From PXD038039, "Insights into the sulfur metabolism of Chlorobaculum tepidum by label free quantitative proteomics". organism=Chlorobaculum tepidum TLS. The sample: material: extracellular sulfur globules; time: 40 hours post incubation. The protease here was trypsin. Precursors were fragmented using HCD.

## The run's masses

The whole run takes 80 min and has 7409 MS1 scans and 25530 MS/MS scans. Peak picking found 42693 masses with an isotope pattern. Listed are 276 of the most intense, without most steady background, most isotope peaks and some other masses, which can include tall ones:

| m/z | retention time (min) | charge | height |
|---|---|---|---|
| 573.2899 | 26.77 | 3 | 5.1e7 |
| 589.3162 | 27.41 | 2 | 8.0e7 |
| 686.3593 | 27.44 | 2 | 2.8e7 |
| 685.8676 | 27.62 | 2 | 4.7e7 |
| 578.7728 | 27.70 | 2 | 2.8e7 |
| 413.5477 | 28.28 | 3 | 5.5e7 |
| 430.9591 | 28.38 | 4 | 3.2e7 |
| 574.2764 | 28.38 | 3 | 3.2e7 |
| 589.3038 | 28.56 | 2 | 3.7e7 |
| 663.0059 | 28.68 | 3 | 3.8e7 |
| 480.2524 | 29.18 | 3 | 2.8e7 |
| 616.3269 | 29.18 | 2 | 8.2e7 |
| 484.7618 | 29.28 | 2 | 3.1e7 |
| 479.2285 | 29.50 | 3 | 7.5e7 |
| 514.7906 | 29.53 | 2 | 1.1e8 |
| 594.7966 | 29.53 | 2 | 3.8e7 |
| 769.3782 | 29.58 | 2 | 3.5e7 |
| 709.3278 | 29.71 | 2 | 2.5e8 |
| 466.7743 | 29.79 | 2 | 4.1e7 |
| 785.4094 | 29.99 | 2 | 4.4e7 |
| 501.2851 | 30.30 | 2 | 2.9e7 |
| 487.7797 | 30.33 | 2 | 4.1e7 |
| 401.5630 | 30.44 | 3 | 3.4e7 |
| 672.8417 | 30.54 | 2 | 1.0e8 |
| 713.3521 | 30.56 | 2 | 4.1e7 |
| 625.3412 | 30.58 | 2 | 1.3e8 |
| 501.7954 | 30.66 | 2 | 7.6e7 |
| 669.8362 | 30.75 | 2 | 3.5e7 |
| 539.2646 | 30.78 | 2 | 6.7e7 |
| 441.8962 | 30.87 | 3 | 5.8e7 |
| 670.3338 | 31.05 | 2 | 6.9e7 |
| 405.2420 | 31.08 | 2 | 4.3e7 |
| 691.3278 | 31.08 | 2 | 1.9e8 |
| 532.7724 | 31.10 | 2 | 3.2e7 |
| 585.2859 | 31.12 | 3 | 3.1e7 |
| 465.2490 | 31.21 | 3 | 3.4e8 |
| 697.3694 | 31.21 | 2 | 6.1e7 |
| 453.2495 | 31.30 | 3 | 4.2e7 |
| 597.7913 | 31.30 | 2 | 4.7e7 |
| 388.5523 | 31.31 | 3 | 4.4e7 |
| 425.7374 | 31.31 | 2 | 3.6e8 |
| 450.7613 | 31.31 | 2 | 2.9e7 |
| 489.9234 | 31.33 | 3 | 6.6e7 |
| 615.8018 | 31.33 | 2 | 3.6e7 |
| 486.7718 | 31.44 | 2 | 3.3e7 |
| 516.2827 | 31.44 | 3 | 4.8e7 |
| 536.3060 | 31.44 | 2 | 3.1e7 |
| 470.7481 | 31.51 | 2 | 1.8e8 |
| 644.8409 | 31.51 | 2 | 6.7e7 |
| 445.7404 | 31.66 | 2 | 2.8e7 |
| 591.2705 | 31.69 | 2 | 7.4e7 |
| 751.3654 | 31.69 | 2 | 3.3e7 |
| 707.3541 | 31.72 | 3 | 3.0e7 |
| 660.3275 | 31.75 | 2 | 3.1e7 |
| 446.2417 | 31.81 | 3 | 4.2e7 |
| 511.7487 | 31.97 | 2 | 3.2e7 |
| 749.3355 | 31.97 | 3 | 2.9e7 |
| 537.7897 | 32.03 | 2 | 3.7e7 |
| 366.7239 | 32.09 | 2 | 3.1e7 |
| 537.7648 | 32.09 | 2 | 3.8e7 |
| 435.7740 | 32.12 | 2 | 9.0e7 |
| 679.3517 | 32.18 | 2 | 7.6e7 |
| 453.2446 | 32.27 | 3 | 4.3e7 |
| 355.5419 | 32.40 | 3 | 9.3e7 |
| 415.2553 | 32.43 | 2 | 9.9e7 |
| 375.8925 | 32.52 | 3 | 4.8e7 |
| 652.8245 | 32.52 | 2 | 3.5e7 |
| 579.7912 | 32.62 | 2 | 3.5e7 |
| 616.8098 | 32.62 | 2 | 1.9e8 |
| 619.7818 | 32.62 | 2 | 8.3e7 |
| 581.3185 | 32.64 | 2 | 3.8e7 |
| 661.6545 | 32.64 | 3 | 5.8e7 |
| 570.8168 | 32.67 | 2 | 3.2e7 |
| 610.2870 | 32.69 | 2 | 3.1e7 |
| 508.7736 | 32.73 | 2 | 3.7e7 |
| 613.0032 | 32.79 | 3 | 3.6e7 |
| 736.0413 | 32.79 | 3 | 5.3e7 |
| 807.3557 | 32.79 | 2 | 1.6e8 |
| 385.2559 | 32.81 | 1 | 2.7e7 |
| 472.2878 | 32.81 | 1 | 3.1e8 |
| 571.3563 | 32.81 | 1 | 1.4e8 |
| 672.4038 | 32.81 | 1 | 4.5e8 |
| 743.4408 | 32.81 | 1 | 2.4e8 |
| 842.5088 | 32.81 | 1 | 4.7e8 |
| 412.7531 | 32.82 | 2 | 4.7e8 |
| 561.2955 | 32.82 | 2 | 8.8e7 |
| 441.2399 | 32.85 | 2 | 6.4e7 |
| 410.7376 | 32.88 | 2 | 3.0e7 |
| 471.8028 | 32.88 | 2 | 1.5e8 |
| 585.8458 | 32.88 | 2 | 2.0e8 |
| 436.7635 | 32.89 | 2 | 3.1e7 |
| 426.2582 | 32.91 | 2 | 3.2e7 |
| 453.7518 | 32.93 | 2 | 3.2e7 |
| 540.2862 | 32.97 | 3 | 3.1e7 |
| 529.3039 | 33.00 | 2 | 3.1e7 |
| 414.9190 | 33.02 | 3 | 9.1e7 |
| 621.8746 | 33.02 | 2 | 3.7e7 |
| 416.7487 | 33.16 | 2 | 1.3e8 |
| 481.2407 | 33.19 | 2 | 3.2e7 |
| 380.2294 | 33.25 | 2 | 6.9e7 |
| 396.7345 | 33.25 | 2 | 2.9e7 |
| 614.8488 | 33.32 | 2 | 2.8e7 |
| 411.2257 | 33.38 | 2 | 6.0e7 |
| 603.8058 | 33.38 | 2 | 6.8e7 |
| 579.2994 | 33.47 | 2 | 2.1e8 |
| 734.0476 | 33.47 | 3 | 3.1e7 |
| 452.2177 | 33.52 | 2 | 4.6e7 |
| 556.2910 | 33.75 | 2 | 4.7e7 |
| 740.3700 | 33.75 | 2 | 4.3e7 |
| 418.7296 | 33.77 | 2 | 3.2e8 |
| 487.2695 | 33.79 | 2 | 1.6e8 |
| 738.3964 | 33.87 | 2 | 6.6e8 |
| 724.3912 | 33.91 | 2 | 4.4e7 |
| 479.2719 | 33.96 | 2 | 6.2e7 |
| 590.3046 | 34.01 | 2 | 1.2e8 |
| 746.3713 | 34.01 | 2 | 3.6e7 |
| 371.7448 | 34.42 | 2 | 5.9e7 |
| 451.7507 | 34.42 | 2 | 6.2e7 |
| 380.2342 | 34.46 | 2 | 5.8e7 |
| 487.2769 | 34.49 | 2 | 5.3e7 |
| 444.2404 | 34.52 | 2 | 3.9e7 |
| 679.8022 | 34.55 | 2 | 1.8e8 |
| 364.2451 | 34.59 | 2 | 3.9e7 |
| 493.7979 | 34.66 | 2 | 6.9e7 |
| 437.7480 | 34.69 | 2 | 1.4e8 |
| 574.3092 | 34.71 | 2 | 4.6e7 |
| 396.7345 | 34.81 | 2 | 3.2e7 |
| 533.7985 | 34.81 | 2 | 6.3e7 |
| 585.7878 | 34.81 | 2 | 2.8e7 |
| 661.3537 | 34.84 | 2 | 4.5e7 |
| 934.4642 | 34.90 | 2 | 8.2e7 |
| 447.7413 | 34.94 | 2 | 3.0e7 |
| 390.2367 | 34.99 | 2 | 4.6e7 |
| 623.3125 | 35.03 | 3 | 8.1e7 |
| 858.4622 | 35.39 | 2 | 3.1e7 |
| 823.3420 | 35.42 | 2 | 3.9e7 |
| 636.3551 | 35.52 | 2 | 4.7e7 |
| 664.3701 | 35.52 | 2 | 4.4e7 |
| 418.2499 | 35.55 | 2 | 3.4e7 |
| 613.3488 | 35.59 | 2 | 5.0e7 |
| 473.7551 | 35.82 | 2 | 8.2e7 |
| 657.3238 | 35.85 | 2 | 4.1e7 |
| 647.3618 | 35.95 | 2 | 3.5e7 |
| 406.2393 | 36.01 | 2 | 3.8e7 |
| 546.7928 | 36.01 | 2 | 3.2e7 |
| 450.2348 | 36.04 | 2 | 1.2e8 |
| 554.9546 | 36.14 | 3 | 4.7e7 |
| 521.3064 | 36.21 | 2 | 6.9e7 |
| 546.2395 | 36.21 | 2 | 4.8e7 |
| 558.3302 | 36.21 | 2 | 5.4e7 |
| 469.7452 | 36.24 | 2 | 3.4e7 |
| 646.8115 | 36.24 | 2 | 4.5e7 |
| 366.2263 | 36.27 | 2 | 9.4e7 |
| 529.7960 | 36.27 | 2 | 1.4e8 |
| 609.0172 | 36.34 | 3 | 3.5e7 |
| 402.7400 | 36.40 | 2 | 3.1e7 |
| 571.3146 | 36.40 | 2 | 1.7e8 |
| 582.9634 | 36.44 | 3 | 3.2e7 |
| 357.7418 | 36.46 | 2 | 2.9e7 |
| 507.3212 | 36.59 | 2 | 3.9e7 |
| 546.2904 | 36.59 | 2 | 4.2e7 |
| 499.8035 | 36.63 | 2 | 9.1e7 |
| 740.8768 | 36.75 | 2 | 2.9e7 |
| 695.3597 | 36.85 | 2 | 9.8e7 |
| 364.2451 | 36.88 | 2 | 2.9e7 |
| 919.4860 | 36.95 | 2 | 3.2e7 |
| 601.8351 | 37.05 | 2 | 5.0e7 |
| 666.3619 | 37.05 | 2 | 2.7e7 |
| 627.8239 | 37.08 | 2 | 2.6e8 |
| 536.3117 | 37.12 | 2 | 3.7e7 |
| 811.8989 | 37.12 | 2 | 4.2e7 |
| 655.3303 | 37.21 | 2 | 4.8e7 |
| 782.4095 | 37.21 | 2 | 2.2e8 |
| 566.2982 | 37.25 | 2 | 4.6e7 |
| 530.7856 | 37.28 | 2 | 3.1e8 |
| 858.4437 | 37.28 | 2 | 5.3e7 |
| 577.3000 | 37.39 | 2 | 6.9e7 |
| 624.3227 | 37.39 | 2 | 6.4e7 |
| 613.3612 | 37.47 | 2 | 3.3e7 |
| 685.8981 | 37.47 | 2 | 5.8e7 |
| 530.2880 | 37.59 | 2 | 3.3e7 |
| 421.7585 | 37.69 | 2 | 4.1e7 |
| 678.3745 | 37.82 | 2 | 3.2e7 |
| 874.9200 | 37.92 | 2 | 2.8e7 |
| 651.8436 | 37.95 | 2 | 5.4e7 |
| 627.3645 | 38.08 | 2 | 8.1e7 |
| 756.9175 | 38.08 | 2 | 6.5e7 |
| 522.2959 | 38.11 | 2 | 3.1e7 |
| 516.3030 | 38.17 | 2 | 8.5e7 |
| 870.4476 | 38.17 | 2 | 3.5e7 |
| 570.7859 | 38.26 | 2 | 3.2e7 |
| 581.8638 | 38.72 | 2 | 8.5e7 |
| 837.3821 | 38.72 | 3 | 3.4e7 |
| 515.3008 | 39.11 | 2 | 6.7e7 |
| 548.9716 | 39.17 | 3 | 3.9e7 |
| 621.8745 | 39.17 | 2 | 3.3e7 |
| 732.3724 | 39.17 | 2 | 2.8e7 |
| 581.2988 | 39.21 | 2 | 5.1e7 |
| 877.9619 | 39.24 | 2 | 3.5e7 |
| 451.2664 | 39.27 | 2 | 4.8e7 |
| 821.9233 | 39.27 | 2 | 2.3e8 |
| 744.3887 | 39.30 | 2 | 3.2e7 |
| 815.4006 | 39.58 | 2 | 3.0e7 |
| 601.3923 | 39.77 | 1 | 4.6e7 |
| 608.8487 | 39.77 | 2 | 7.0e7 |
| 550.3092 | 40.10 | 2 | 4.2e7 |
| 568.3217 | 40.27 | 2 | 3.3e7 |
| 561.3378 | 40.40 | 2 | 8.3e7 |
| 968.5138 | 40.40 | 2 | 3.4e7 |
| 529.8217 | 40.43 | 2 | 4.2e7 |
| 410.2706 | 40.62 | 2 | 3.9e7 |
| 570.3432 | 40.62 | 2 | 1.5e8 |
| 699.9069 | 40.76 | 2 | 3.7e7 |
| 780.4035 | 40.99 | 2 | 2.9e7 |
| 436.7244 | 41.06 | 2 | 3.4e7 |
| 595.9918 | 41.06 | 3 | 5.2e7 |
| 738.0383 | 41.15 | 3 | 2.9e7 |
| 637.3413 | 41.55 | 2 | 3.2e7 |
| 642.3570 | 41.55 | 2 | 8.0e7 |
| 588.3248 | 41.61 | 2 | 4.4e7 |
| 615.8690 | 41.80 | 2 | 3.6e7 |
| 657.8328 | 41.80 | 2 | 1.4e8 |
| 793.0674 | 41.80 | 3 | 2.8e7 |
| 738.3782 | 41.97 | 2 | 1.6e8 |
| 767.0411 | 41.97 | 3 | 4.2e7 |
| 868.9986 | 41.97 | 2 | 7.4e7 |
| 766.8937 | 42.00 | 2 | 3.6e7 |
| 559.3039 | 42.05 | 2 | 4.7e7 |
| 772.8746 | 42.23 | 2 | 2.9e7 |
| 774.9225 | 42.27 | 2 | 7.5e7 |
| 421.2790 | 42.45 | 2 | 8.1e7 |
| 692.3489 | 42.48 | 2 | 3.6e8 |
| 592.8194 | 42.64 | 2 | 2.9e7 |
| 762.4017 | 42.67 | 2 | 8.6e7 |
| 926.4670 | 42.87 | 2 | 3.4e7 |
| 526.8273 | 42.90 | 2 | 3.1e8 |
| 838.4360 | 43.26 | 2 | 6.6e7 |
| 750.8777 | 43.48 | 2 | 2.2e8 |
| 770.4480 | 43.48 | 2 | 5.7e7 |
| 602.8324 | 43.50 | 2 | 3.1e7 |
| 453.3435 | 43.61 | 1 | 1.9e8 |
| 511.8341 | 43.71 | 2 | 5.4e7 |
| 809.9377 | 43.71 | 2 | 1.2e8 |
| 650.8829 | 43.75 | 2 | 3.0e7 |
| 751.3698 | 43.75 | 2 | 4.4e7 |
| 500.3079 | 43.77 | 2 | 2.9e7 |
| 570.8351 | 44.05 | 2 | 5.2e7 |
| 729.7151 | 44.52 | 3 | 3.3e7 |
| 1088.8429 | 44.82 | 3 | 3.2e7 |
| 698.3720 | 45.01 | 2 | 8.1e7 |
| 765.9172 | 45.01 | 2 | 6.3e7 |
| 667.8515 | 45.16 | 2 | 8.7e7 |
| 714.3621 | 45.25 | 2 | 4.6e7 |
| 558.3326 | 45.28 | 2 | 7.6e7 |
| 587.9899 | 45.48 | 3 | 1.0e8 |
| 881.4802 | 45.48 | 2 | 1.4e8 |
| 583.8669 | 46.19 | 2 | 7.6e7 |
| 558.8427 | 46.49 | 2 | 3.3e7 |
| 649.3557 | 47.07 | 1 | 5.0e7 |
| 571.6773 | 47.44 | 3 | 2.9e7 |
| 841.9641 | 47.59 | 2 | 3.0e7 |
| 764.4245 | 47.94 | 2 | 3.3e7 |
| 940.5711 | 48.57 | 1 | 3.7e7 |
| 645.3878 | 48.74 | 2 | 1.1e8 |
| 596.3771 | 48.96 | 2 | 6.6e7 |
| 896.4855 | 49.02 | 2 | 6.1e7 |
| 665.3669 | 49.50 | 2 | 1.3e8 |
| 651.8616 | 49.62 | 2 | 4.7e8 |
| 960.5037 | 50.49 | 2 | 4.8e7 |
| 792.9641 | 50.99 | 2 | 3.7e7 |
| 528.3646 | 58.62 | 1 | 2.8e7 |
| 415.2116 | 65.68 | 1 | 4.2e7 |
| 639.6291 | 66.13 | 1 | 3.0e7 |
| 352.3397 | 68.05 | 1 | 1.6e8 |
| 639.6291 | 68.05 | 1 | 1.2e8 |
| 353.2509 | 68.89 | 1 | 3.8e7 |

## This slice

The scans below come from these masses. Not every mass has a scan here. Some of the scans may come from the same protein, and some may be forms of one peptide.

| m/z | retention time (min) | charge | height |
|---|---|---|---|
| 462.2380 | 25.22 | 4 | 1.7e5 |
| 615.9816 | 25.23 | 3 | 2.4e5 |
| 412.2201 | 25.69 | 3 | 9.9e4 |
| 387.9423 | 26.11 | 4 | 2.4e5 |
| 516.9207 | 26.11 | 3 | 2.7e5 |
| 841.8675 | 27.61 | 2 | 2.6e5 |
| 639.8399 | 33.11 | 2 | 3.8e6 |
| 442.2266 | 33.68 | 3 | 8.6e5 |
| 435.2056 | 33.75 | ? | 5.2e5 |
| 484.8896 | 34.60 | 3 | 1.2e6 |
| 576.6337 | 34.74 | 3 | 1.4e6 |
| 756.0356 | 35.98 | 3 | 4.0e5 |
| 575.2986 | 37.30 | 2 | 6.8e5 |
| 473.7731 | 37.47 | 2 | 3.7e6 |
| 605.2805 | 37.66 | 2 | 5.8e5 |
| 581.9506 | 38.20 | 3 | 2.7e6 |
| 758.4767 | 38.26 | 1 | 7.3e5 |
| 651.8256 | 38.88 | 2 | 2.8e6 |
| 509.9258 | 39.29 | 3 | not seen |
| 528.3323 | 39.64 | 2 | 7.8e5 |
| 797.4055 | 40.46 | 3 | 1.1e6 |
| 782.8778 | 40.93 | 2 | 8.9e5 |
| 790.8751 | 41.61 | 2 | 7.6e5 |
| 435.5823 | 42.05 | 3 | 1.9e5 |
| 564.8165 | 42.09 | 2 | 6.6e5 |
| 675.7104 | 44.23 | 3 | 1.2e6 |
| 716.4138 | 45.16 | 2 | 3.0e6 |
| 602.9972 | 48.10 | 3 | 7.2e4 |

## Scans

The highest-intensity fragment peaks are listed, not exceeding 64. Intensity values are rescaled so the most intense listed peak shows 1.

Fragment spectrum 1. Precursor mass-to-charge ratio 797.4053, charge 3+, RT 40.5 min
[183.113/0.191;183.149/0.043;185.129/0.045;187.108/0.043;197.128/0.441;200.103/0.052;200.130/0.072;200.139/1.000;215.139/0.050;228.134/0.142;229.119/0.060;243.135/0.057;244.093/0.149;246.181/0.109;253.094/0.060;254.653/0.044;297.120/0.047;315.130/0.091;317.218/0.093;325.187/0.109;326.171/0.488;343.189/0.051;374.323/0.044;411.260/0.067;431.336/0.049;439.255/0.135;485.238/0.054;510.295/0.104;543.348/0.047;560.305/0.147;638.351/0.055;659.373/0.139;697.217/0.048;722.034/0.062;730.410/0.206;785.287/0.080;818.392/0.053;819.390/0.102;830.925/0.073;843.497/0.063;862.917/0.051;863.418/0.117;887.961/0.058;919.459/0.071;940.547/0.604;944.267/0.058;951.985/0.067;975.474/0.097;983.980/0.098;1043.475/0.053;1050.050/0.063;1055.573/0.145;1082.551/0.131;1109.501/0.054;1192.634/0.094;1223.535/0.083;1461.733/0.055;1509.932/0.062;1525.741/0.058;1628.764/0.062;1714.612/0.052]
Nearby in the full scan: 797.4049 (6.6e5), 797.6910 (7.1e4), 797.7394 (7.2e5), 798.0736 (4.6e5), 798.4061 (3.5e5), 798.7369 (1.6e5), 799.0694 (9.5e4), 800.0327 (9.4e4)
Suggested sequence: NLPVEIAQADM[+15.9949]HDPIAVNEAVK, very strong, 99%
Assigned peaks: a2 at 200.14; y9 at 940.55; internal PVE at 326.17; internal PV at 197.13; y7 at 730.41; internal NE at 244.09; y5 at 560.31; y10 at 1055.57; b2 at 228.13; y6 at 659.37; internal LPVE at 439.26; y2 at 246.18; b3 at 325.19; internal PVEIA at 510.30; y18 2+ at 983.98; y18-NH3 2+ at 975.47; y11 at 1192.63; y3 at 317.22; internal QAD at 315.13; y17 2+ at 919.46; y18-CH4SO 2+ at 951.99; y8 at 843.50; internal VE at 229.12; internal HD at 253.09; y14 at 1525.74; internal EI at 243.14; internal PVEIAQ at 638.35; y14-CH4SO at 1461.73; y15-H2O 2+ at 818.39; internal AQ at 200.10; y16 2+ at 862.92; internal EI-CO at 215.14; internal IA at 185.13

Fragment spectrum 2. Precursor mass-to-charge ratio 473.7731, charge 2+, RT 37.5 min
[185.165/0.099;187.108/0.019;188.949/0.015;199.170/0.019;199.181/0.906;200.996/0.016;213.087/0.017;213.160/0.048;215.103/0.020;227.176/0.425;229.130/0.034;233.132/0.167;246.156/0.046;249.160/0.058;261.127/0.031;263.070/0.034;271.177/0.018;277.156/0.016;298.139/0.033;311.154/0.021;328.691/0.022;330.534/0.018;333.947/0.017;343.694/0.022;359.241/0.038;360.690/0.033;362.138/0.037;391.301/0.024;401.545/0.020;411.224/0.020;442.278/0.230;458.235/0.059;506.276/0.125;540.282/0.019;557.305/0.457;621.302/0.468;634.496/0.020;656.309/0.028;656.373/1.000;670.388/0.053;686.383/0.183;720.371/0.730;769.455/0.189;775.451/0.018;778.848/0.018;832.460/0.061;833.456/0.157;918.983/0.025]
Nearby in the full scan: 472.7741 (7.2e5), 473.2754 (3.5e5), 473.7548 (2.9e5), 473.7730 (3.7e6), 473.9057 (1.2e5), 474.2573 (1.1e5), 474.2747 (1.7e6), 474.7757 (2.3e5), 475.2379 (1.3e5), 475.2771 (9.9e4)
Suggested sequence: LLVDM[+15.9949]IAR, very strong, 99%
Assigned peaks: y6-CH4SO at 656.37; a2 at 199.18; y6 at 720.37; y5 at 621.30; y5-CH4SO at 557.31; b2 at 227.18; y4-CH4SO at 442.28; y7-CH4SO at 769.46; internal M[+15.9949]I-CO at 233.13; y7 at 833.46; y4 at 506.28; internal LV-CO at 185.17; internal LV at 213.16; y2 at 246.16; y3 at 359.24; internal VDM[+15.9949] at 362.14; internal DM[+15.9949] at 263.07; y2-NH3 at 229.13; y6 2+ at 360.69; internal M[+15.9949]I at 261.13; y6-CH4SO 2+ at 328.69; y5 2+ at 311.15; internal VD at 215.10; internal VD-CO at 187.11

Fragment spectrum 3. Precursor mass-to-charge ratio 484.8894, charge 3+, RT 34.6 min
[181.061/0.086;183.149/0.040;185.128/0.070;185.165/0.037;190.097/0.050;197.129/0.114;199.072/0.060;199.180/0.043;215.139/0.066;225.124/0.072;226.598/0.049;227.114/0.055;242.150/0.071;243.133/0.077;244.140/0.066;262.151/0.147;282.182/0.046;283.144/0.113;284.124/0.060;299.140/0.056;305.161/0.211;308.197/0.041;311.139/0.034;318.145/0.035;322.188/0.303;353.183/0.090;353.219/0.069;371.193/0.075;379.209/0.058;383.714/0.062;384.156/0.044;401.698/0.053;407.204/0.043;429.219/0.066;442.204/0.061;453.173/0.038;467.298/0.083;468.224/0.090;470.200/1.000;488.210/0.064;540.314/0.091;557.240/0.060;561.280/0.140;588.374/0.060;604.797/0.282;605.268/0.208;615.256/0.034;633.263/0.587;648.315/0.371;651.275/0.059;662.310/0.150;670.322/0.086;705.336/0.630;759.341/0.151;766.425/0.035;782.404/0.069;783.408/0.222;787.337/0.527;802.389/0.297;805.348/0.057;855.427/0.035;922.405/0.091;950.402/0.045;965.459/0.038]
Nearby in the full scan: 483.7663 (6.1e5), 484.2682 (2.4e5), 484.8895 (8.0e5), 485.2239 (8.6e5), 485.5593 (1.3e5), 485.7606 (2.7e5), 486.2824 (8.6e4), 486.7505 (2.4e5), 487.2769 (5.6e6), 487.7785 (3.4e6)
Suggested sequence: EDSRYPGYYFR, very strong, 99%
Assigned peaks: b4-H2O at 470.20; y5 at 705.34; b5-H2O at 633.26; b7-H2O at 787.34; y4 at 648.32; y2 at 322.19; y6 at 802.39; y9 2+ at 604.80; y2-NH3 at 305.16; y10 2+ at 662.31; y8 2+ at 561.28; internal YF-CO at 283.14; y3-NH3 at 468.22; internal SR at 244.14; b4 at 488.21; b9-H2O 2+ at 557.24; b5 at 651.28; b7 at 805.35; y6 2+ at 401.70; b8-H2O at 950.40; internal GYY at 384.16; internal SRY at 407.20; y7 at 965.46; internal YPG at 318.15; internal YF at 311.14

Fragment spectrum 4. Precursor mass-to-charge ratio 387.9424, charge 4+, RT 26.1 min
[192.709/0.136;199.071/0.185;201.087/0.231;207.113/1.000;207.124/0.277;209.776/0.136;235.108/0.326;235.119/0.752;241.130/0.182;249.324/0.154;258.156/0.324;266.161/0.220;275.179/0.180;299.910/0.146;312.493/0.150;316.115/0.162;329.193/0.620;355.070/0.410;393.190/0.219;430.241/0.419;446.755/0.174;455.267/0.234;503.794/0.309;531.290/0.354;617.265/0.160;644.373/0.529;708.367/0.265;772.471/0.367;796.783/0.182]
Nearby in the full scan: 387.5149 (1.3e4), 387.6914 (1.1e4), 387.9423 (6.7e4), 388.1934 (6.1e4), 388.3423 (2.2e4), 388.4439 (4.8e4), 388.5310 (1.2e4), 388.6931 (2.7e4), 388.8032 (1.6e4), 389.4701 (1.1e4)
Suggested sequence: YAEDPHKLTTAM[+15.9949]R, strong, 90%
Assigned peaks: a2 at 207.11; y3-CH4SO at 329.19; y6-CH4SO at 644.37; y4-CH4SO at 430.24; y7-CH4SO at 772.47; y5-CH4SO at 531.29; b2 at 235.11; y2-CH4SO at 258.16; y6 at 708.37; y3 at 393.19; internal AED at 316.12

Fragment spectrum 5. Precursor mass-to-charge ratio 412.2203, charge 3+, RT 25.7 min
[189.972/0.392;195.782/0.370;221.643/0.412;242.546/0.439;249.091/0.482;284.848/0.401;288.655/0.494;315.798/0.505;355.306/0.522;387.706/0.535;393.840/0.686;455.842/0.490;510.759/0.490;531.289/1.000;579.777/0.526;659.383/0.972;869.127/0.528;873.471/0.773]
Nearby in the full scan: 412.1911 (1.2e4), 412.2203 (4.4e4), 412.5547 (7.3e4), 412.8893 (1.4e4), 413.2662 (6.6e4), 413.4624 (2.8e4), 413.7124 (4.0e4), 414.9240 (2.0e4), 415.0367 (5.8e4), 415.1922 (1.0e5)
Suggested sequence: ITM[+15.9949]VDKAAVDR, very strong, 99%
Assigned peaks: y5 at 531.29; y6 at 659.38; y8 at 873.47; y7 2+ at 387.71; y9 2+ at 510.76

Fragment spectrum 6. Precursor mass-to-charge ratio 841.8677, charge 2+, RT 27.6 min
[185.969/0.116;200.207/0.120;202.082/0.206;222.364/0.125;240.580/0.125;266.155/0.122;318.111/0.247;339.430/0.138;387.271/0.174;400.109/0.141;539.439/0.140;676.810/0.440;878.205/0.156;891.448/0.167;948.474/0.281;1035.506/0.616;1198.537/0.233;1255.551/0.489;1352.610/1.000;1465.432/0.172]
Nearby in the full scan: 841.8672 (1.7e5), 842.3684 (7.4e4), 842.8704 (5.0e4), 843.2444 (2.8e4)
Suggested sequence: NSEPGM[+31.9898]SGSSSNEVLR, strong, 90%
Assigned peaks: y13 at 1352.61; y10 at 1035.51; y12 at 1255.55; y13 2+ at 676.81; y9 at 948.47; internal PGM[+31.9898] at 318.11; y11 at 1198.54; b2 at 202.08; y3 at 387.27; y8 at 891.45

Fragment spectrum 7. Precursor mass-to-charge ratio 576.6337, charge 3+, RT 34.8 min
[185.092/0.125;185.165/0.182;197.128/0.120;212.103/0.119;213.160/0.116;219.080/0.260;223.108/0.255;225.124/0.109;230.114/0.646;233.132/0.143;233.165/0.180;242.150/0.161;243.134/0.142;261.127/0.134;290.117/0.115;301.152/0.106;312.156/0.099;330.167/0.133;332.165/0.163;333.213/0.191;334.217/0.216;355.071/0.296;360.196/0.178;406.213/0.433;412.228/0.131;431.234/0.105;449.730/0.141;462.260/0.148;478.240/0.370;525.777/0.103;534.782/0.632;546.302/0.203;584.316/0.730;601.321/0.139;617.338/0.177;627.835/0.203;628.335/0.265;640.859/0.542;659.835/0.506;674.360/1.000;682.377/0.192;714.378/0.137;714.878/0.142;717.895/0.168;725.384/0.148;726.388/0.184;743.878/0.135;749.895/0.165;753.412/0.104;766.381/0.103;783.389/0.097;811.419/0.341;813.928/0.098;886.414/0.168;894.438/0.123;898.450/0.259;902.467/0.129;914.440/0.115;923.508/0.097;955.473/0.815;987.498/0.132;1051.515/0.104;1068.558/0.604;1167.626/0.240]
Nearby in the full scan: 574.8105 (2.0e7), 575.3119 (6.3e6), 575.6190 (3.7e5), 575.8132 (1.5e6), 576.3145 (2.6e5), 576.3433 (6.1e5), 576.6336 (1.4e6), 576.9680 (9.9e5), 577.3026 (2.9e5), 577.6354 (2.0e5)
Suggested sequence: TGAAM[+15.9949]IVLGSHGASNLGR, very strong, 99%
Assigned peaks: y7 at 674.36; y10 at 955.47; y12 2+ at 584.32; b3 at 230.11; y11 2+ at 534.78; y11 at 1068.56; y13 2+ at 640.86; y8 2+ at 406.21; y10 2+ at 478.24; y8 at 811.42; internal AM[+15.9949] at 219.08; y9 at 898.45; y12 at 1167.63; y5 at 546.30; y14-CH4SO 2+ at 682.38; internal IV-CO at 185.17; internal M[+15.9949]IV at 360.20; y6 at 617.34; y15-CH4SO 2+ at 717.90; y15 2+ at 749.90; internal AM[+15.9949]I at 332.17; internal M[+15.9949]I-CO at 233.13; y14 2+ isotope at 714.88; y9 2+ at 449.73; y14 2+ at 714.38; internal M[+15.9949]I at 261.13; b3-H2O at 212.10; internal IV at 213.16; internal AAM[+15.9949] at 290.12; b4 at 301.15; internal AM[+15.9949]IV at 431.23; y11-H2O 2+ at 525.78; y17 2+ at 813.93

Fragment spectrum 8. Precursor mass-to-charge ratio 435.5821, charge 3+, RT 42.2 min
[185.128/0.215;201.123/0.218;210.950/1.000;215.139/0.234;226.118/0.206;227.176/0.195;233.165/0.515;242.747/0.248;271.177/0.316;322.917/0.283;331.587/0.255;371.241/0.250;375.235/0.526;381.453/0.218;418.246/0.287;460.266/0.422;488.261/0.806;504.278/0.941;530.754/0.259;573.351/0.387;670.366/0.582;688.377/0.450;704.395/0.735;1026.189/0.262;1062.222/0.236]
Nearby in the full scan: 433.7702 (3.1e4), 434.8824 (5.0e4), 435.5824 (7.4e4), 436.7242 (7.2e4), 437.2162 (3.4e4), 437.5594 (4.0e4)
Suggested sequence: RPSFISIESLR, very strong, 99%
Assigned peaks: y4 at 504.28; b4 at 488.26; y6 at 704.40; b6-H2O at 670.37; y3 at 375.24; b6 at 688.38; a4 at 460.27; y2-NH3 at 271.18; internal IS at 201.12

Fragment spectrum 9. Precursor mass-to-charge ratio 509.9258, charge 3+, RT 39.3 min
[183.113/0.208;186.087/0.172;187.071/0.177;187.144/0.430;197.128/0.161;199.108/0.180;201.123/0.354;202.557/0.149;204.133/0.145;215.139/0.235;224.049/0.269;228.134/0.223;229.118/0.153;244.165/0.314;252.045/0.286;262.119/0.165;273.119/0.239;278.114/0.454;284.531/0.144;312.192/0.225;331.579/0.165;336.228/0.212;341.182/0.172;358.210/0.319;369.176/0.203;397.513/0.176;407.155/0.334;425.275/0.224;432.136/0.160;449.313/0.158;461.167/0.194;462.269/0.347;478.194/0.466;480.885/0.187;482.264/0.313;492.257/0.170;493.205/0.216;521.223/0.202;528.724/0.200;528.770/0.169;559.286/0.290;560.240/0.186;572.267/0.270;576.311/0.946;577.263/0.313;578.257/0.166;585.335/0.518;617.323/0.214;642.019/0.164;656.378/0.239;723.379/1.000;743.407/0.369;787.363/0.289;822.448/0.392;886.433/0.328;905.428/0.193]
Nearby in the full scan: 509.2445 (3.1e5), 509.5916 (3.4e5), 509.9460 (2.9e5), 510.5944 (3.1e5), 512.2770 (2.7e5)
Suggested sequence: YNEAVQVFNSSIR at M+1, very strong, 99%
Assigned peaks: y6 at 723.38; y5 at 576.31; b4 at 478.19; b2 at 278.11; y7 at 822.45; y4 at 462.27; b3 at 407.16; y3-NH3 at 358.21; b5 at 577.26; y5-NH3 at 559.29; b7-NH3 at 787.36; b4-NH3 at 461.17; b5-NH3 at 560.24

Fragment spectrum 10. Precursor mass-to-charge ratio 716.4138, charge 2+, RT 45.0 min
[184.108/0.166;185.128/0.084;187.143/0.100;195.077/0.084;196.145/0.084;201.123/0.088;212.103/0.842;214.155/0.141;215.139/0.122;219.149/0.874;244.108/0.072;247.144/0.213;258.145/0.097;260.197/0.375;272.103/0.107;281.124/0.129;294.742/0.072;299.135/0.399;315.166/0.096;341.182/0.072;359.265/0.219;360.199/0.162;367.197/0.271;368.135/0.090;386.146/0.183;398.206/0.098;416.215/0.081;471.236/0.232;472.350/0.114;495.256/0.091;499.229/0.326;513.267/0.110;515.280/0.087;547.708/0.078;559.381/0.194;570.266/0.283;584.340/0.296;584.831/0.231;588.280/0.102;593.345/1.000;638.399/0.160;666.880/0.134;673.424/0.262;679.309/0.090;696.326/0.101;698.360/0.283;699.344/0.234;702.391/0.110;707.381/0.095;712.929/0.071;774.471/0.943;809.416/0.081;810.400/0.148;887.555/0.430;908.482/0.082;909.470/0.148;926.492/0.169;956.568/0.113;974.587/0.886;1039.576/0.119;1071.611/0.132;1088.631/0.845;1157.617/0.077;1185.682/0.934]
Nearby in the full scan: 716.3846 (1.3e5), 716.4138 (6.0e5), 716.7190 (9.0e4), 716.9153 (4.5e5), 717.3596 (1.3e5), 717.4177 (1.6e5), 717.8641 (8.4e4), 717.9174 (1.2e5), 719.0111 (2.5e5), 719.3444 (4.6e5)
Suggested sequence: VFPNSLTNSLVLK, very strong, 99%
Assigned peaks: y11 2+ at 593.35; y7 at 774.47; y11 at 1185.68; y9 at 974.59; a2 at 219.15; y10 at 1088.63; internal PN at 212.10; y8 at 887.56; internal PNS at 299.14; y2 at 260.20; y11-H2O 2+ at 584.34; y6 at 673.42; y11-NH3 2+ at 584.83; y3 at 359.27; b2 at 247.14; y5 at 559.38; internal PN-CO at 184.11; y12 2+ at 666.88; y10-NH3 at 1071.61; internal PNS-H2O at 281.12; internal LT at 215.14; y4 at 472.35; y9-H2O at 956.57; internal PNSLT at 513.27; internal LT-CO at 187.14; internal NSL at 315.17; internal SL at 201.12; internal NSLT at 416.22

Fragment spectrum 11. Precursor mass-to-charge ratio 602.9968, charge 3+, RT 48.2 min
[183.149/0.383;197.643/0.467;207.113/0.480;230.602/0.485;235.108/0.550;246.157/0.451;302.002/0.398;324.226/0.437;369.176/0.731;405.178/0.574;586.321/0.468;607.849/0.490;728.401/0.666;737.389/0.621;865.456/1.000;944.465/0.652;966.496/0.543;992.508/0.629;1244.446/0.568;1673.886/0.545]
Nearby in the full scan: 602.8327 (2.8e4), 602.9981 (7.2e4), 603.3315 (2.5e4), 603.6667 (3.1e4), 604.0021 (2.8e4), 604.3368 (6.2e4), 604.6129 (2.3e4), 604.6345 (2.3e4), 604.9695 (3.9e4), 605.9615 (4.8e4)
Suggested sequence: M[+15.9949]SGIPILITGATGYIGAR, strong, 90%
Assigned peaks: y9 at 865.46; b7 at 728.40; y7 at 737.39; b4 at 405.18; y10 at 966.50; y2 at 246.16; internal IPI at 324.23

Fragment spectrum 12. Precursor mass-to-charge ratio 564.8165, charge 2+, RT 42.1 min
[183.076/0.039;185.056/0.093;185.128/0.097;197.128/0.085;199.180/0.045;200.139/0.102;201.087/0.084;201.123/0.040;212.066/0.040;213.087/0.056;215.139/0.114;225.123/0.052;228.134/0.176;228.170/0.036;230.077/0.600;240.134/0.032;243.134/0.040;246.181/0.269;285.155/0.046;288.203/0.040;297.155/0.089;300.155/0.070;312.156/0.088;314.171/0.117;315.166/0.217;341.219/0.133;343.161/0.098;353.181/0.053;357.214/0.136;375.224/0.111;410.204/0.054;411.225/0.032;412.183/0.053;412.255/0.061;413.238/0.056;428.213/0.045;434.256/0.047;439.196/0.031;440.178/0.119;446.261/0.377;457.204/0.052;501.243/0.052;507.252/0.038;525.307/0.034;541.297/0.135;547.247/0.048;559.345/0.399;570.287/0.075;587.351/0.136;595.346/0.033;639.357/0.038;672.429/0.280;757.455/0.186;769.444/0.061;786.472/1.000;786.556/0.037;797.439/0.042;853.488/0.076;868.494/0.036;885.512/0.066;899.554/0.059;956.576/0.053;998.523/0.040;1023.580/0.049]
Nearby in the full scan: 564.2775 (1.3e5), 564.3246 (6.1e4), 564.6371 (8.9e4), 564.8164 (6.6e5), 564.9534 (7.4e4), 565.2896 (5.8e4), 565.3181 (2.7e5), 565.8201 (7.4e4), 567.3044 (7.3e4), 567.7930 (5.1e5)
Suggested sequence: DGGINLIAEVK, very strong, 99%
Assigned peaks: y7 at 786.47; b3 at 230.08; y5 at 559.35; y4 at 446.26; y6 at 672.43; y2 at 246.18; a4 at 315.17; internal IN at 228.13; y3-H2O at 357.21; internal INL at 341.22; b5-NH3 at 440.18; internal IAE at 314.17; y3 at 375.22; internal IN-CO at 200.14; b4 at 343.16; internal IA at 185.13; internal AE at 201.09; b6 at 570.29; internal AEV at 300.16; internal NLIA at 412.26; y7-NH3 at 769.44; y8 at 899.55; internal IAEV at 413.24; y9 at 956.58; b5 at 457.20; internal GIN at 285.16; b3-H2O at 212.07; internal AE-H2O at 183.08; y2-H2O at 228.17; b5-H2O at 439.20
Probably mixed in: ELQGLGLEIR, charge 2, m/z 564.32; its peaks: b2 at 243.13; y2 at 288.20; b4 at 428.21; b5 at 541.30; y5 at 587.35; y7 at 757.46; y8 at 885.51

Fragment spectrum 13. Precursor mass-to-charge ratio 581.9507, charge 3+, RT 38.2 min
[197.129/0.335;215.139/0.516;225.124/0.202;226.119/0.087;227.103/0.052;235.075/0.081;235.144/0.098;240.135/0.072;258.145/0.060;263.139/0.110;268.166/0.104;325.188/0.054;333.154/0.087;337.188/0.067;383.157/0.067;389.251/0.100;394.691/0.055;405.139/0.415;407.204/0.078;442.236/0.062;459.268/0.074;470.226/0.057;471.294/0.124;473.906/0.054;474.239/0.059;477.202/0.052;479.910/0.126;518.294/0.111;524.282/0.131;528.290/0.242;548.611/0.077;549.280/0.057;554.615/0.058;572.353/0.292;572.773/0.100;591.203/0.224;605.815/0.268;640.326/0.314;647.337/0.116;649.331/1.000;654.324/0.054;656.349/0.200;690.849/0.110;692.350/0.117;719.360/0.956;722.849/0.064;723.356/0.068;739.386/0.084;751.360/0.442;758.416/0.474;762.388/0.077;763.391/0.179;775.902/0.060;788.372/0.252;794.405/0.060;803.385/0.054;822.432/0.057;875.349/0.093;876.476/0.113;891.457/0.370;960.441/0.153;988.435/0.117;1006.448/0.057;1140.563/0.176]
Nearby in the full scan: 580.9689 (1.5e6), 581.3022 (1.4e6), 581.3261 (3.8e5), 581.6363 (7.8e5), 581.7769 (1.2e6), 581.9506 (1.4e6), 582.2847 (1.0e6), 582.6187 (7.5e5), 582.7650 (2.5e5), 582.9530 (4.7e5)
Suggested sequence: ELGM[+15.9949]SYRPFEETLR, very strong, 99%
Assigned peaks: y10 2+ at 649.33; y12-CH4SO 2+ at 719.36; a2 at 215.14; y12 2+ at 751.36; y7 at 891.46; y10-H2O 2+ at 640.33; y9 2+ at 605.82; b2-H2O at 225.12; y8 2+ at 524.28; y5 at 647.34; y4 at 518.29; y11-CH4SO 2+ at 690.85; y3 at 389.25; internal SYR at 407.20; y11 2+ isotope at 723.36; y11 2+ at 722.85; y6 at 794.41
Probably mixed in: SPEGVLVGTVM[+15.9949]QGGPAAR, charge 3, m/z 581.30; its peaks: b5 at 470.23; y6 at 528.29; y7 at 656.35; y8 at 803.39

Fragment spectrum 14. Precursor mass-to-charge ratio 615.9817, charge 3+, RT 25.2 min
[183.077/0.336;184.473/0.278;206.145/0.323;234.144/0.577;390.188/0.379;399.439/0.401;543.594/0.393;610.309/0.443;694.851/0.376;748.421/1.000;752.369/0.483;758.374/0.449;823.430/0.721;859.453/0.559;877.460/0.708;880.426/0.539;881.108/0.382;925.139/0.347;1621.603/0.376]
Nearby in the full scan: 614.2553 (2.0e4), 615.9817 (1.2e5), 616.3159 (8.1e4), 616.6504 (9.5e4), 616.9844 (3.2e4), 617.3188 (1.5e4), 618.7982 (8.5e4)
Suggested sequence: EALQRGDQAESDKLASK, strong, 90%
Assigned peaks: y7 at 748.42; y15 2+ at 823.43; y8 at 877.46; y2 at 234.14; y8-H2O at 859.45; b8-H2O at 880.43; b7-H2O at 752.37; y14-NH3 2+ at 758.37; prec-NH3 3+ at 610.31; b2-H2O at 183.08

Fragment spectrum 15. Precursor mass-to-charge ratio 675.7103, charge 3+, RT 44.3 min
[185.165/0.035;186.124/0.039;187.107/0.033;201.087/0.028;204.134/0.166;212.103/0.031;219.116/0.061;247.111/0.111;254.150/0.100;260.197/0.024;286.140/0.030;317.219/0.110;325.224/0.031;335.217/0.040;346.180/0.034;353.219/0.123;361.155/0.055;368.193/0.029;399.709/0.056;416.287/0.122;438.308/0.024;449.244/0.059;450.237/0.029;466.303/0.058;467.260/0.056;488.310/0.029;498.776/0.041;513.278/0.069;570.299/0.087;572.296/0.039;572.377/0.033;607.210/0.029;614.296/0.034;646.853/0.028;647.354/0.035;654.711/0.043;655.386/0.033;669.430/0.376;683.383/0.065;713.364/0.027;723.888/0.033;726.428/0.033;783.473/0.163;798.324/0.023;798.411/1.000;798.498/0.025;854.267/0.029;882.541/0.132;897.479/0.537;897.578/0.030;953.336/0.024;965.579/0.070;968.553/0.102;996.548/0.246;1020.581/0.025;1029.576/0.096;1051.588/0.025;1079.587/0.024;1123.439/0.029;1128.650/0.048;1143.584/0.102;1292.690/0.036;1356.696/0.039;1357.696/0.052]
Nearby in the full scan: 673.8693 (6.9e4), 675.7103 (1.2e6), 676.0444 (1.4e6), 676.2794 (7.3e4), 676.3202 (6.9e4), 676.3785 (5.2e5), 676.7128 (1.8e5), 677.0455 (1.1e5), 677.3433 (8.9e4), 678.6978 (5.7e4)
Suggested sequence: RGVAEGLDVVM[+15.9949]VNPGVVIGK, very strong, 99%
Assigned peaks: b8 at 798.41; b9 at 897.48; y7 at 669.43; b10 at 996.55; y2 at 204.13; y8 at 783.47; y9 at 882.54; internal PGVV at 353.22; y4 at 416.29; internal VM[+15.9949] at 247.11; y3 at 317.22; b11 at 1143.58; a10 at 968.55; internal PGV at 254.15; y10 at 1029.58; b6 at 570.30; y10-CH4SO at 965.58; b5 at 513.28; b7 at 683.38; internal VM[+15.9949]-CO at 219.12; b9 2+ at 449.24; internal PGVVI at 466.30; b8 2+ at 399.71; internal M[+15.9949]VN at 361.16; b13 isotope at 1357.70; y11 at 1128.65; b10 2+ at 498.78; y7 2+ at 335.22; b11 2+ at 572.30; y2-H2O at 186.12; b13 at 1356.70; b13-CH4SO at 1292.69; internal VVM[+15.9949] at 346.18; y2-NH3 at 187.11; y6 at 572.38; a7 at 655.39; internal NP at 212.10; internal GLD at 286.14; internal VNPG at 368.19; internal AE at 201.09; b11-CH4SO at 1079.59

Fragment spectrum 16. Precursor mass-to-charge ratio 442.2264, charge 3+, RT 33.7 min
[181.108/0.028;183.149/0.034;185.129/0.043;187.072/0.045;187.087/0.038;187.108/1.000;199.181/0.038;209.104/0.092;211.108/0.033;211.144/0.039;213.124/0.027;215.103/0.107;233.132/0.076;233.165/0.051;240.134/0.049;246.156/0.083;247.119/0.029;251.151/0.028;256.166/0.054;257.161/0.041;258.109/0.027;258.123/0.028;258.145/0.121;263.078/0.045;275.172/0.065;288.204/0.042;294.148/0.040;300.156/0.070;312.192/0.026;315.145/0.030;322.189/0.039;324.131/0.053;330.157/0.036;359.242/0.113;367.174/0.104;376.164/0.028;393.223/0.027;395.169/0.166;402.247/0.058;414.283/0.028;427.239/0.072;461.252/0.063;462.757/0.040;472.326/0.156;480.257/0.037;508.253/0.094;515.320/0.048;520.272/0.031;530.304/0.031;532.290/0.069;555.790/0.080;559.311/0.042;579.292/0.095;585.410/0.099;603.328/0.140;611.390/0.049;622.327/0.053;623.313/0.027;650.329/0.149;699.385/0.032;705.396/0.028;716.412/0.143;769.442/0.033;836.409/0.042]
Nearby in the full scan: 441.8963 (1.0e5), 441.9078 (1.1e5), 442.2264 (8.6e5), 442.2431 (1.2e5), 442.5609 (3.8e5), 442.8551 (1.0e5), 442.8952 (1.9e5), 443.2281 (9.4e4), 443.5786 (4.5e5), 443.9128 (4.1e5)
Suggested sequence: DVADAHIAAWQK, very strong, 99%
Assigned peaks: a2 at 187.11; internal ADAH at 395.17; y6 at 716.41; y5 at 603.33; a3 at 258.15; b2 at 215.10; internal AH at 209.10; y10 2+ at 555.79; y7 2+ at 427.24; y4 at 532.29; y2 at 275.17; y3 at 461.25; internal IAA at 256.17; internal DAH at 324.13; internal AD at 187.07; internal IA at 185.13; y2-H2O at 257.16; y8 2+ at 462.76; internal AHI at 322.19; y6-NH3 at 699.39; y9 2+ at 520.27; internal WQ at 315.15; internal AH-CO at 181.11; internal HI at 251.15; internal AW at 258.12; internal ADA at 258.11; internal AHIA at 393.22

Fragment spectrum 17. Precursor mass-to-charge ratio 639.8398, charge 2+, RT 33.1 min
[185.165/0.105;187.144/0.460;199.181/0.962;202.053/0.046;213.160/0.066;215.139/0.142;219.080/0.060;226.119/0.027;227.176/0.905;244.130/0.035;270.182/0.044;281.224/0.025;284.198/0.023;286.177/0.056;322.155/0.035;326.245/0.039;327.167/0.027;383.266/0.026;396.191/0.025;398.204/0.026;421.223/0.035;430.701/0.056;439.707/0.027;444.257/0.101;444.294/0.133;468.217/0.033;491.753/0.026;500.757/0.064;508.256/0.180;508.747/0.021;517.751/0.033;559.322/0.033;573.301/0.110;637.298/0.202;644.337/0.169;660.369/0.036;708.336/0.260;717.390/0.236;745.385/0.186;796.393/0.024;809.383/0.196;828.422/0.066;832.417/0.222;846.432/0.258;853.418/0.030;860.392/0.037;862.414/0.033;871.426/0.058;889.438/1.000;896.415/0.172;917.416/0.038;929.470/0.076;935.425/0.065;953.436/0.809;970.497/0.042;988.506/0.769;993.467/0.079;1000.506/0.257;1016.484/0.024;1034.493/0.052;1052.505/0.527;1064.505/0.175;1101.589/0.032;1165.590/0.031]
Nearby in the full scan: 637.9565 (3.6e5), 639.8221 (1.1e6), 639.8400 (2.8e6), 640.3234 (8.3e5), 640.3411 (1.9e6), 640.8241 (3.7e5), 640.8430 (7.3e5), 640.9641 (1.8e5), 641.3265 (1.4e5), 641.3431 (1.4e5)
Suggested sequence: LLVGSTAESVM[+15.9949]R, very strong, 99%
Assigned peaks: y9-CH4SO at 889.44; a2 at 199.18; b2 at 227.18; y9 at 953.44; y10-CH4SO at 988.51; y10 at 1052.51; y6 at 708.34; y8-CH4SO at 832.42; y5 at 637.30; y7 at 809.38; y7-CH4SO at 745.39; y4 at 508.26; y8 at 896.42; y6-CH4SO at 644.34; y5-CH4SO at 573.30; internal LV-CO at 185.17; y4-CH4SO at 444.26; internal LV at 213.16; y9-H2O at 935.43; y10-H2O at 1034.49; internal LVG at 270.18; b3 at 326.25; internal VGS at 244.13; y3 at 421.22; y2 at 322.16; y9-H2O 2+ at 468.22; y10-H2O 2+ at 517.75; y11-CH4SO at 1101.59; y11 at 1165.59; internal VGS-H2O at 226.12; y8-H2O 2+ at 439.71; b4 at 383.27; y7-H2O 2+ at 396.19
Probably mixed in: TIAM[+15.9949]EGTDGLVR, charge 2, m/z 639.82; its peaks: b2 at 215.14; b3 at 286.18; y4 at 444.29; y5 at 559.32; y6 at 660.37; y7 at 717.39; y8 at 846.43; y9 at 993.47; y10 at 1064.51

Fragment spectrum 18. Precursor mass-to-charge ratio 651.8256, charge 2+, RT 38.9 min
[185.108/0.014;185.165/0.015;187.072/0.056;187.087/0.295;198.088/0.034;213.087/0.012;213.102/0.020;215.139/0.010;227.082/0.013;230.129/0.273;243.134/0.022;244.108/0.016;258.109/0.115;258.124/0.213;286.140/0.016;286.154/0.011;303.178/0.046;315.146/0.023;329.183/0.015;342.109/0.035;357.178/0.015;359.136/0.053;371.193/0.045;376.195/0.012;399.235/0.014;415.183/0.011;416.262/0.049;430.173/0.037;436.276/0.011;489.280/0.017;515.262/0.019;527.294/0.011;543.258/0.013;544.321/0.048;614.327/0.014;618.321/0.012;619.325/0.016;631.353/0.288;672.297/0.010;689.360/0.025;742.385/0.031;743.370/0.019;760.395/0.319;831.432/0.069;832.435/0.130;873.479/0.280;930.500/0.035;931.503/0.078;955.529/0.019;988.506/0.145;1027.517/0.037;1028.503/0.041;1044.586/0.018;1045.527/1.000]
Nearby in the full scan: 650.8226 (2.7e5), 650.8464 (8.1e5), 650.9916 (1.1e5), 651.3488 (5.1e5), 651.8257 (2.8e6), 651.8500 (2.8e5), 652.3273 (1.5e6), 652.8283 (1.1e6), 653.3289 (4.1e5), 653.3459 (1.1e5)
Suggested sequence: AWGDLESQLQR, very strong, 99%
Assigned peaks: y9 at 1045.53; y6 at 760.40; y5 at 631.35; y7 at 873.48; a2 at 230.13; b2 at 258.12; y8 at 988.51; internal WGD at 359.14; y3 at 416.26; y4 at 544.32; y2 at 303.18; y9-NH3 at 1028.50; y9-H2O at 1027.52; b4 at 430.17; y6-H2O at 742.39; b3 at 315.15; internal LE at 243.13; y6-NH3 at 743.37; a5 at 515.26; internal GDL at 286.14; internal WG at 244.11; internal SQL at 329.18; y3-NH3 at 399.24; y5-NH3 at 614.33; b5 at 543.26; internal GDLE at 415.18; y2-NH3 at 286.15; y4-NH3 at 527.29; internal LE-CO at 215.14; b6 at 672.30
Probably mixed in: DAALVAAAELSNR, charge 2, m/z 650.85; its peaks: b2 at 187.07; b3 at 258.11; b4 at 371.19; y3 at 376.20; y4 at 489.28; y5 at 618.32; y6 at 689.36; y8 at 831.43; y9 at 930.50

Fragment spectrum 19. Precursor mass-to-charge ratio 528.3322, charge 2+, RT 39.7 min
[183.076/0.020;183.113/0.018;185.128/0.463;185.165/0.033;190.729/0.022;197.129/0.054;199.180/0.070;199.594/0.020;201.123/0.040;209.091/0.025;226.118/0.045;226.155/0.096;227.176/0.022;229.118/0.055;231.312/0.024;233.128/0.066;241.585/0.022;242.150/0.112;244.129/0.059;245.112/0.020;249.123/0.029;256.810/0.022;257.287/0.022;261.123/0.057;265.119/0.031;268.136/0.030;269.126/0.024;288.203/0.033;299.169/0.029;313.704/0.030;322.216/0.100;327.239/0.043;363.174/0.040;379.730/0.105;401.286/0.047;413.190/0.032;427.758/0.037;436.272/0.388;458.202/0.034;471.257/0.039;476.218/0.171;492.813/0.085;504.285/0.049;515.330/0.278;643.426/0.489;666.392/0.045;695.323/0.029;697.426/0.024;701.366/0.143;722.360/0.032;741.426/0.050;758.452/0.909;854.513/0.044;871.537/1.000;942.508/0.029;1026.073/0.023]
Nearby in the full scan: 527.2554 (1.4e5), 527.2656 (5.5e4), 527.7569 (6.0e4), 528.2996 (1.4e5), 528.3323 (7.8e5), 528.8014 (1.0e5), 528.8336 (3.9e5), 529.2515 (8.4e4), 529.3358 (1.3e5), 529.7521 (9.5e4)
Suggested sequence: AIIDKNILR, very strong, 99%
Assigned peaks: y7 at 871.54; y6 at 758.45; y5 at 643.43; b2 at 185.13; y7 2+ at 436.27; y4 at 515.33; y6 2+ at 379.73; y5 2+ at 322.22; y8 2+ at 492.81; internal II-CO at 199.18; internal DK at 244.13; internal ID at 229.12; y6-NH3 at 741.43; y3 at 401.29; y7-NH3 at 854.51; internal ID-CO at 201.12; internal IDKN at 471.26; y7-NH3 2+ at 427.76; y2 at 288.20; y5-NH3 2+ at 313.70; internal II at 227.18

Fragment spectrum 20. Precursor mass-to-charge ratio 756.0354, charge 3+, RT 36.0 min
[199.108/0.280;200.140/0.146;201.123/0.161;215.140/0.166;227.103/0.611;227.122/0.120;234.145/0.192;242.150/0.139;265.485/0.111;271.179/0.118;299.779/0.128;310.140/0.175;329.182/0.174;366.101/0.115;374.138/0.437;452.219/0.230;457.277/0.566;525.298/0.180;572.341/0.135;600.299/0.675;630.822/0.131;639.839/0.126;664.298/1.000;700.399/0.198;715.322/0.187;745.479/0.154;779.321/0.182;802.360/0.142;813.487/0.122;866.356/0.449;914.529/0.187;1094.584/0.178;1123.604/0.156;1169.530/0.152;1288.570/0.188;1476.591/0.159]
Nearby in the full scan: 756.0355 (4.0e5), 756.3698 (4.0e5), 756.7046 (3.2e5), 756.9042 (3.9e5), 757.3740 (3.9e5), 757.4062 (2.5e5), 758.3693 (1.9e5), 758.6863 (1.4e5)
Suggested sequence: AKATSIQLTPEM[+15.9949]LSDPDAM[+15.9949]SK, very strong, 99%
Assigned peaks: y6 at 664.30; y6-CH4SO at 600.30; y8 at 866.36; internal PEM[+15.9949] at 374.14; y4 at 452.22; b7 at 700.40; y2 at 234.15; y12-CH4SO at 1288.57; y7-CH4SO at 715.32; b9 at 914.53; y7 at 779.32; internal SIQ at 329.18; b11-NH3 at 1123.60; b2 at 200.14; y8-CH4SO at 802.36; b6 at 572.34; b8 at 813.49; b3 at 271.18

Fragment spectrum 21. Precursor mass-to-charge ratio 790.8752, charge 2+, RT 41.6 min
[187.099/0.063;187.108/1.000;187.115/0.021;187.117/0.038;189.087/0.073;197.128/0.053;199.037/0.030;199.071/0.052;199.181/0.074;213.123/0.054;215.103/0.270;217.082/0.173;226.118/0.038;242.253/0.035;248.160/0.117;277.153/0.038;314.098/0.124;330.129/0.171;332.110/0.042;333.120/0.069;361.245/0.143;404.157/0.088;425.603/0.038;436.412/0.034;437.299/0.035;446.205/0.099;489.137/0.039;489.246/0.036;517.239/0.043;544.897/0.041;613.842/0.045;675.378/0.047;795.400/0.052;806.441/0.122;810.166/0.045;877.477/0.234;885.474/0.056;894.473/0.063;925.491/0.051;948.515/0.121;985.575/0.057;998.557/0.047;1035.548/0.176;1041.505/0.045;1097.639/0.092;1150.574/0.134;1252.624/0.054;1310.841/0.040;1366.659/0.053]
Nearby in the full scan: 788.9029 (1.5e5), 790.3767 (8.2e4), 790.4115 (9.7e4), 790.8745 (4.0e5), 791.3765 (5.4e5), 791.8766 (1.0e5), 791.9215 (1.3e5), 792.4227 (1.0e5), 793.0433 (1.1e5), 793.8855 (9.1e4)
Suggested sequence: DVDTDSAANW[+31.9898]LLTK, strong, 85% / something else, very weak, 15%
Assigned peaks: a2 at 187.11; b2 at 215.10; y7 at 877.48; y9 at 1035.55; internal DT at 217.08; b3 at 330.13; y3 at 361.25; y10 at 1150.57; internal DTD-H2O at 314.10; y6 at 806.44; y8 at 948.52; y2 at 248.16; internal NW[+31.9898]L at 446.21; internal ANW[+31.9898] at 404.16; internal DT-CO at 189.09; internal NW[+31.9898] at 333.12; y12 at 1366.66; internal DT-H2O at 199.07; y5-NH3 at 675.38; internal ANW[+31.9898]L at 517.24; internal DTD at 332.11

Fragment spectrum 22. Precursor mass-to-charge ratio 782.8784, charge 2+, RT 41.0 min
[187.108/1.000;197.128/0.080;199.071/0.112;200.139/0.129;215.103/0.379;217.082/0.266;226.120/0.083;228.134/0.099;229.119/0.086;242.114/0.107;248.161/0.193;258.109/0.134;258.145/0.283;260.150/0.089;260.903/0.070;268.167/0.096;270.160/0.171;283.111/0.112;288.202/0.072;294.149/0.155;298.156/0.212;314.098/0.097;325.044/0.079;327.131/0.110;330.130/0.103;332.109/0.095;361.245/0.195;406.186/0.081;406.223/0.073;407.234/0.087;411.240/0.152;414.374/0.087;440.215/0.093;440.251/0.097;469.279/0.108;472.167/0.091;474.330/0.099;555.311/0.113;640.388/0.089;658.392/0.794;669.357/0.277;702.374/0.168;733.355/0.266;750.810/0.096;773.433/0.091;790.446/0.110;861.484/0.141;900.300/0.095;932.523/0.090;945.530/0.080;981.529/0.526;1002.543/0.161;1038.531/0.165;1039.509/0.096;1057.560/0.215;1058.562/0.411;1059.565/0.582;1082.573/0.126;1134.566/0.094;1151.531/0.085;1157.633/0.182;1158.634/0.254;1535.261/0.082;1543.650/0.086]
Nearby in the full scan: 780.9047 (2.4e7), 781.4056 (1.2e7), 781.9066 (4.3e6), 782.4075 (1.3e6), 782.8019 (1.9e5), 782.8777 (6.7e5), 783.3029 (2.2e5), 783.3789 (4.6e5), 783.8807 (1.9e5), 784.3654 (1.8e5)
Relative to scan 21, the neutral mass is about 15.99 Da lighter. Shared peaks include scan 21's b2, b3, y2 and y3. Moved by the same mass: scan 21's y6 to 790.45, y7 to 861.48, y8 to 932.52.
Suggested sequence: DVDTDSAANW[+15.9949]LLTK, moderate, 75% / something else, very weak, 25%
Assigned peaks: a2 at 187.11; y5-H2O at 658.39; b2 at 215.10; y3 at 361.25; y2 at 248.16; y7 at 861.48; y6 at 790.45; b3 at 330.13; y4 at 474.33; internal DTD-H2O at 314.10; internal DTD at 332.11; y8 at 932.52

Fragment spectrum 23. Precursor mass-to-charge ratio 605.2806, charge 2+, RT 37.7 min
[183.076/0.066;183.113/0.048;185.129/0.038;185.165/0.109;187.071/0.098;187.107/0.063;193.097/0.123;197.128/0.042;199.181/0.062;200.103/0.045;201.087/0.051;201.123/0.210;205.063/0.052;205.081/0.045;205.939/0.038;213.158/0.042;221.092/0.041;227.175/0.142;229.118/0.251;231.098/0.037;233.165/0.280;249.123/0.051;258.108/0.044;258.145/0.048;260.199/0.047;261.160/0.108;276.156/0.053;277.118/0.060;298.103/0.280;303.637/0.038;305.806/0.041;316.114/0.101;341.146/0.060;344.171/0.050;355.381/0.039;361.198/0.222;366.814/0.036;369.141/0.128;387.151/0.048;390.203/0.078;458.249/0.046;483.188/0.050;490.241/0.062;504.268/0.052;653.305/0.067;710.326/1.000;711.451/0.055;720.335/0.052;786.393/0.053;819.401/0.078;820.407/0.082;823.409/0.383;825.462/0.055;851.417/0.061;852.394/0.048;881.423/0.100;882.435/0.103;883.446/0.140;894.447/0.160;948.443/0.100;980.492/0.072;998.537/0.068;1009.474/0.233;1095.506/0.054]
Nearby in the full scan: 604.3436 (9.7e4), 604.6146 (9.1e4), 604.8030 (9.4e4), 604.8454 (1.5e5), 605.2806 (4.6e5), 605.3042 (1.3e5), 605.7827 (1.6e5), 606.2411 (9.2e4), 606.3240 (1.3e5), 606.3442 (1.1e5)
Suggested sequence: EADALGYEWR, very strong, 99%
Assigned peaks: y5 at 710.33; y6 at 823.41; b3-H2O at 298.10; y8 at 1009.47; y2 at 361.20; y7 at 894.45; b4-H2O at 369.14; internal GY-CO at 193.10; b3 at 316.11; internal AD at 187.07; y4 at 653.31; b2-H2O at 183.08; y3 at 490.24; b2 at 201.09; y2-NH3 at 344.17; b4 at 387.15; internal ADA at 258.11; internal GY at 221.09; internal AL at 185.13

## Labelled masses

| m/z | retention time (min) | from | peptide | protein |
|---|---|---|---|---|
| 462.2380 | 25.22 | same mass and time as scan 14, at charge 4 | EALQRGDQAESDKLASK | SoxXA-binding protein SoxK (Q8KDM6) |
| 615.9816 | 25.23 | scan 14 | EALQRGDQAESDKLASK | SoxXA-binding protein SoxK (Q8KDM6) |
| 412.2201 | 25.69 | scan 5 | ITM[+15.9949]VDKAAVDR | apsA |
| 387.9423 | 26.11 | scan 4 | YAEDPHKLTTAM[+15.9949]R | apsA |
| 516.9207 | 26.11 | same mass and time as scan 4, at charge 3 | YAEDPHKLTTAM[+15.9949]R | apsA |
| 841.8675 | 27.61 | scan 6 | NSEPGM[+31.9898]SGSSSNEVLR | Dihydroflavonol 4-reductase family (Q8KB60) |
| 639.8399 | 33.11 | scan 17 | LLVGSTAESVM[+15.9949]R | Universal stress protein family (Q8KG62) |
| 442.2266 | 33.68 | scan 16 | DVADAHIAAWQK | Dihydroflavonol 4-reductase family (Q8KB60) |
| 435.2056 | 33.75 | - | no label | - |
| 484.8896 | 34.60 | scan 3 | EDSRYPGYYFR | apsA |
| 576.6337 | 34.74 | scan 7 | TGAAM[+15.9949]IVLGSHGASNLGR | Universal stress protein family (Q8KG62) |
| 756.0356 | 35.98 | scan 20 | AKATSIQLTPEM[+15.9949]LSDPDAM[+15.9949]SK | LemA family protein (Q4W537) |
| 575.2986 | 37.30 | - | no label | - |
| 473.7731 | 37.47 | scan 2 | LLVDM[+15.9949]IAR | Dihydroflavonol 4-reductase family (Q8KB60) |
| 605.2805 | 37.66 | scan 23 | EADALGYEWR | SoxXA-binding protein SoxK (Q8KDM6) |
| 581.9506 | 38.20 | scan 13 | ELGM[+15.9949]SYRPFEETLR | Dihydroflavonol 4-reductase family (Q8KB60) |
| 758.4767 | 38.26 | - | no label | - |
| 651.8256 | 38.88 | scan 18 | AWGDLESQLQR | LemA family protein (Q4W537) |
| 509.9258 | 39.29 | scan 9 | YNEAVQVFNSSIR at M+1 | LemA family protein (Q4W537) |
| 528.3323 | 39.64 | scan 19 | AIIDKNILR | nusB |
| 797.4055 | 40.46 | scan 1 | NLPVEIAQADM[+15.9949]HDPIAVNEAVK | Dihydroflavonol 4-reductase family (Q8KB60) |
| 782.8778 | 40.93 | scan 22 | DVDTDSAANW[+15.9949]LLTK (uncertain) | nusB, if the peptide is right |
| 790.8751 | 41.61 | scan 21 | DVDTDSAANW[+31.9898]LLTK | nusB |
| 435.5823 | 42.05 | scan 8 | RPSFISIESLR | Dihydroflavonol 4-reductase family (Q8KB60) |
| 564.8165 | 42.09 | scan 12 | DGGINLIAEVK | trpC |
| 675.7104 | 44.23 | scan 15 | RGVAEGLDVVM[+15.9949]VNPGVVIGK | Dihydroflavonol 4-reductase family (Q8KB60) |
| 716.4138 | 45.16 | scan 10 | VFPNSLTNSLVLK | LemA family protein (Q4W537) |
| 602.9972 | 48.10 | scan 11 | M[+15.9949]SGIPILITGATGYIGAR | Dihydroflavonol 4-reductase family (Q8KB60) |

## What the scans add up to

- Scans 1, 2, 6, 8, 11, 13, 15 and 16: 8 peptides of Dihydroflavonol 4-reductase family (CT1931, Q8KB60). These scans cover residues 1-26, 48-69, 163-198, 220-231, 289-299 and 315-328 of its 333 residues.
- Scans 3, 4 and 5: 3 peptides of Adenylylsulfate reductase, alpha subunit (apsA, Q8KE27). These scans cover residues 50-60, 323-335 and 609-619 of its 658 residues.
- Scans 7 and 17: 2 peptides of Universal stress protein family (CT0106, Q8KG62). These scans cover residues 97-126 of its 156 residues.
- Scans 9, 10, 18 and 20: 4 peptides of LemA family protein (CT1790.1, Q4W537). These scans cover residues 36-46, 77-97 and 149-174 of its 195 residues.
- Scans 14 and 23: 2 peptides of SoxXA-binding protein SoxK (CT1020, Q8KDM6). These scans cover residues 46-55 and 66-82 of its 108 residues.
- Scans 19 and 21: 2 peptides of Transcription antitermination protein NusB (nusB, Q8KBS4). These scans cover residues 23-36 and 79-87 of its 164 residues. Scan 22 may belong here too.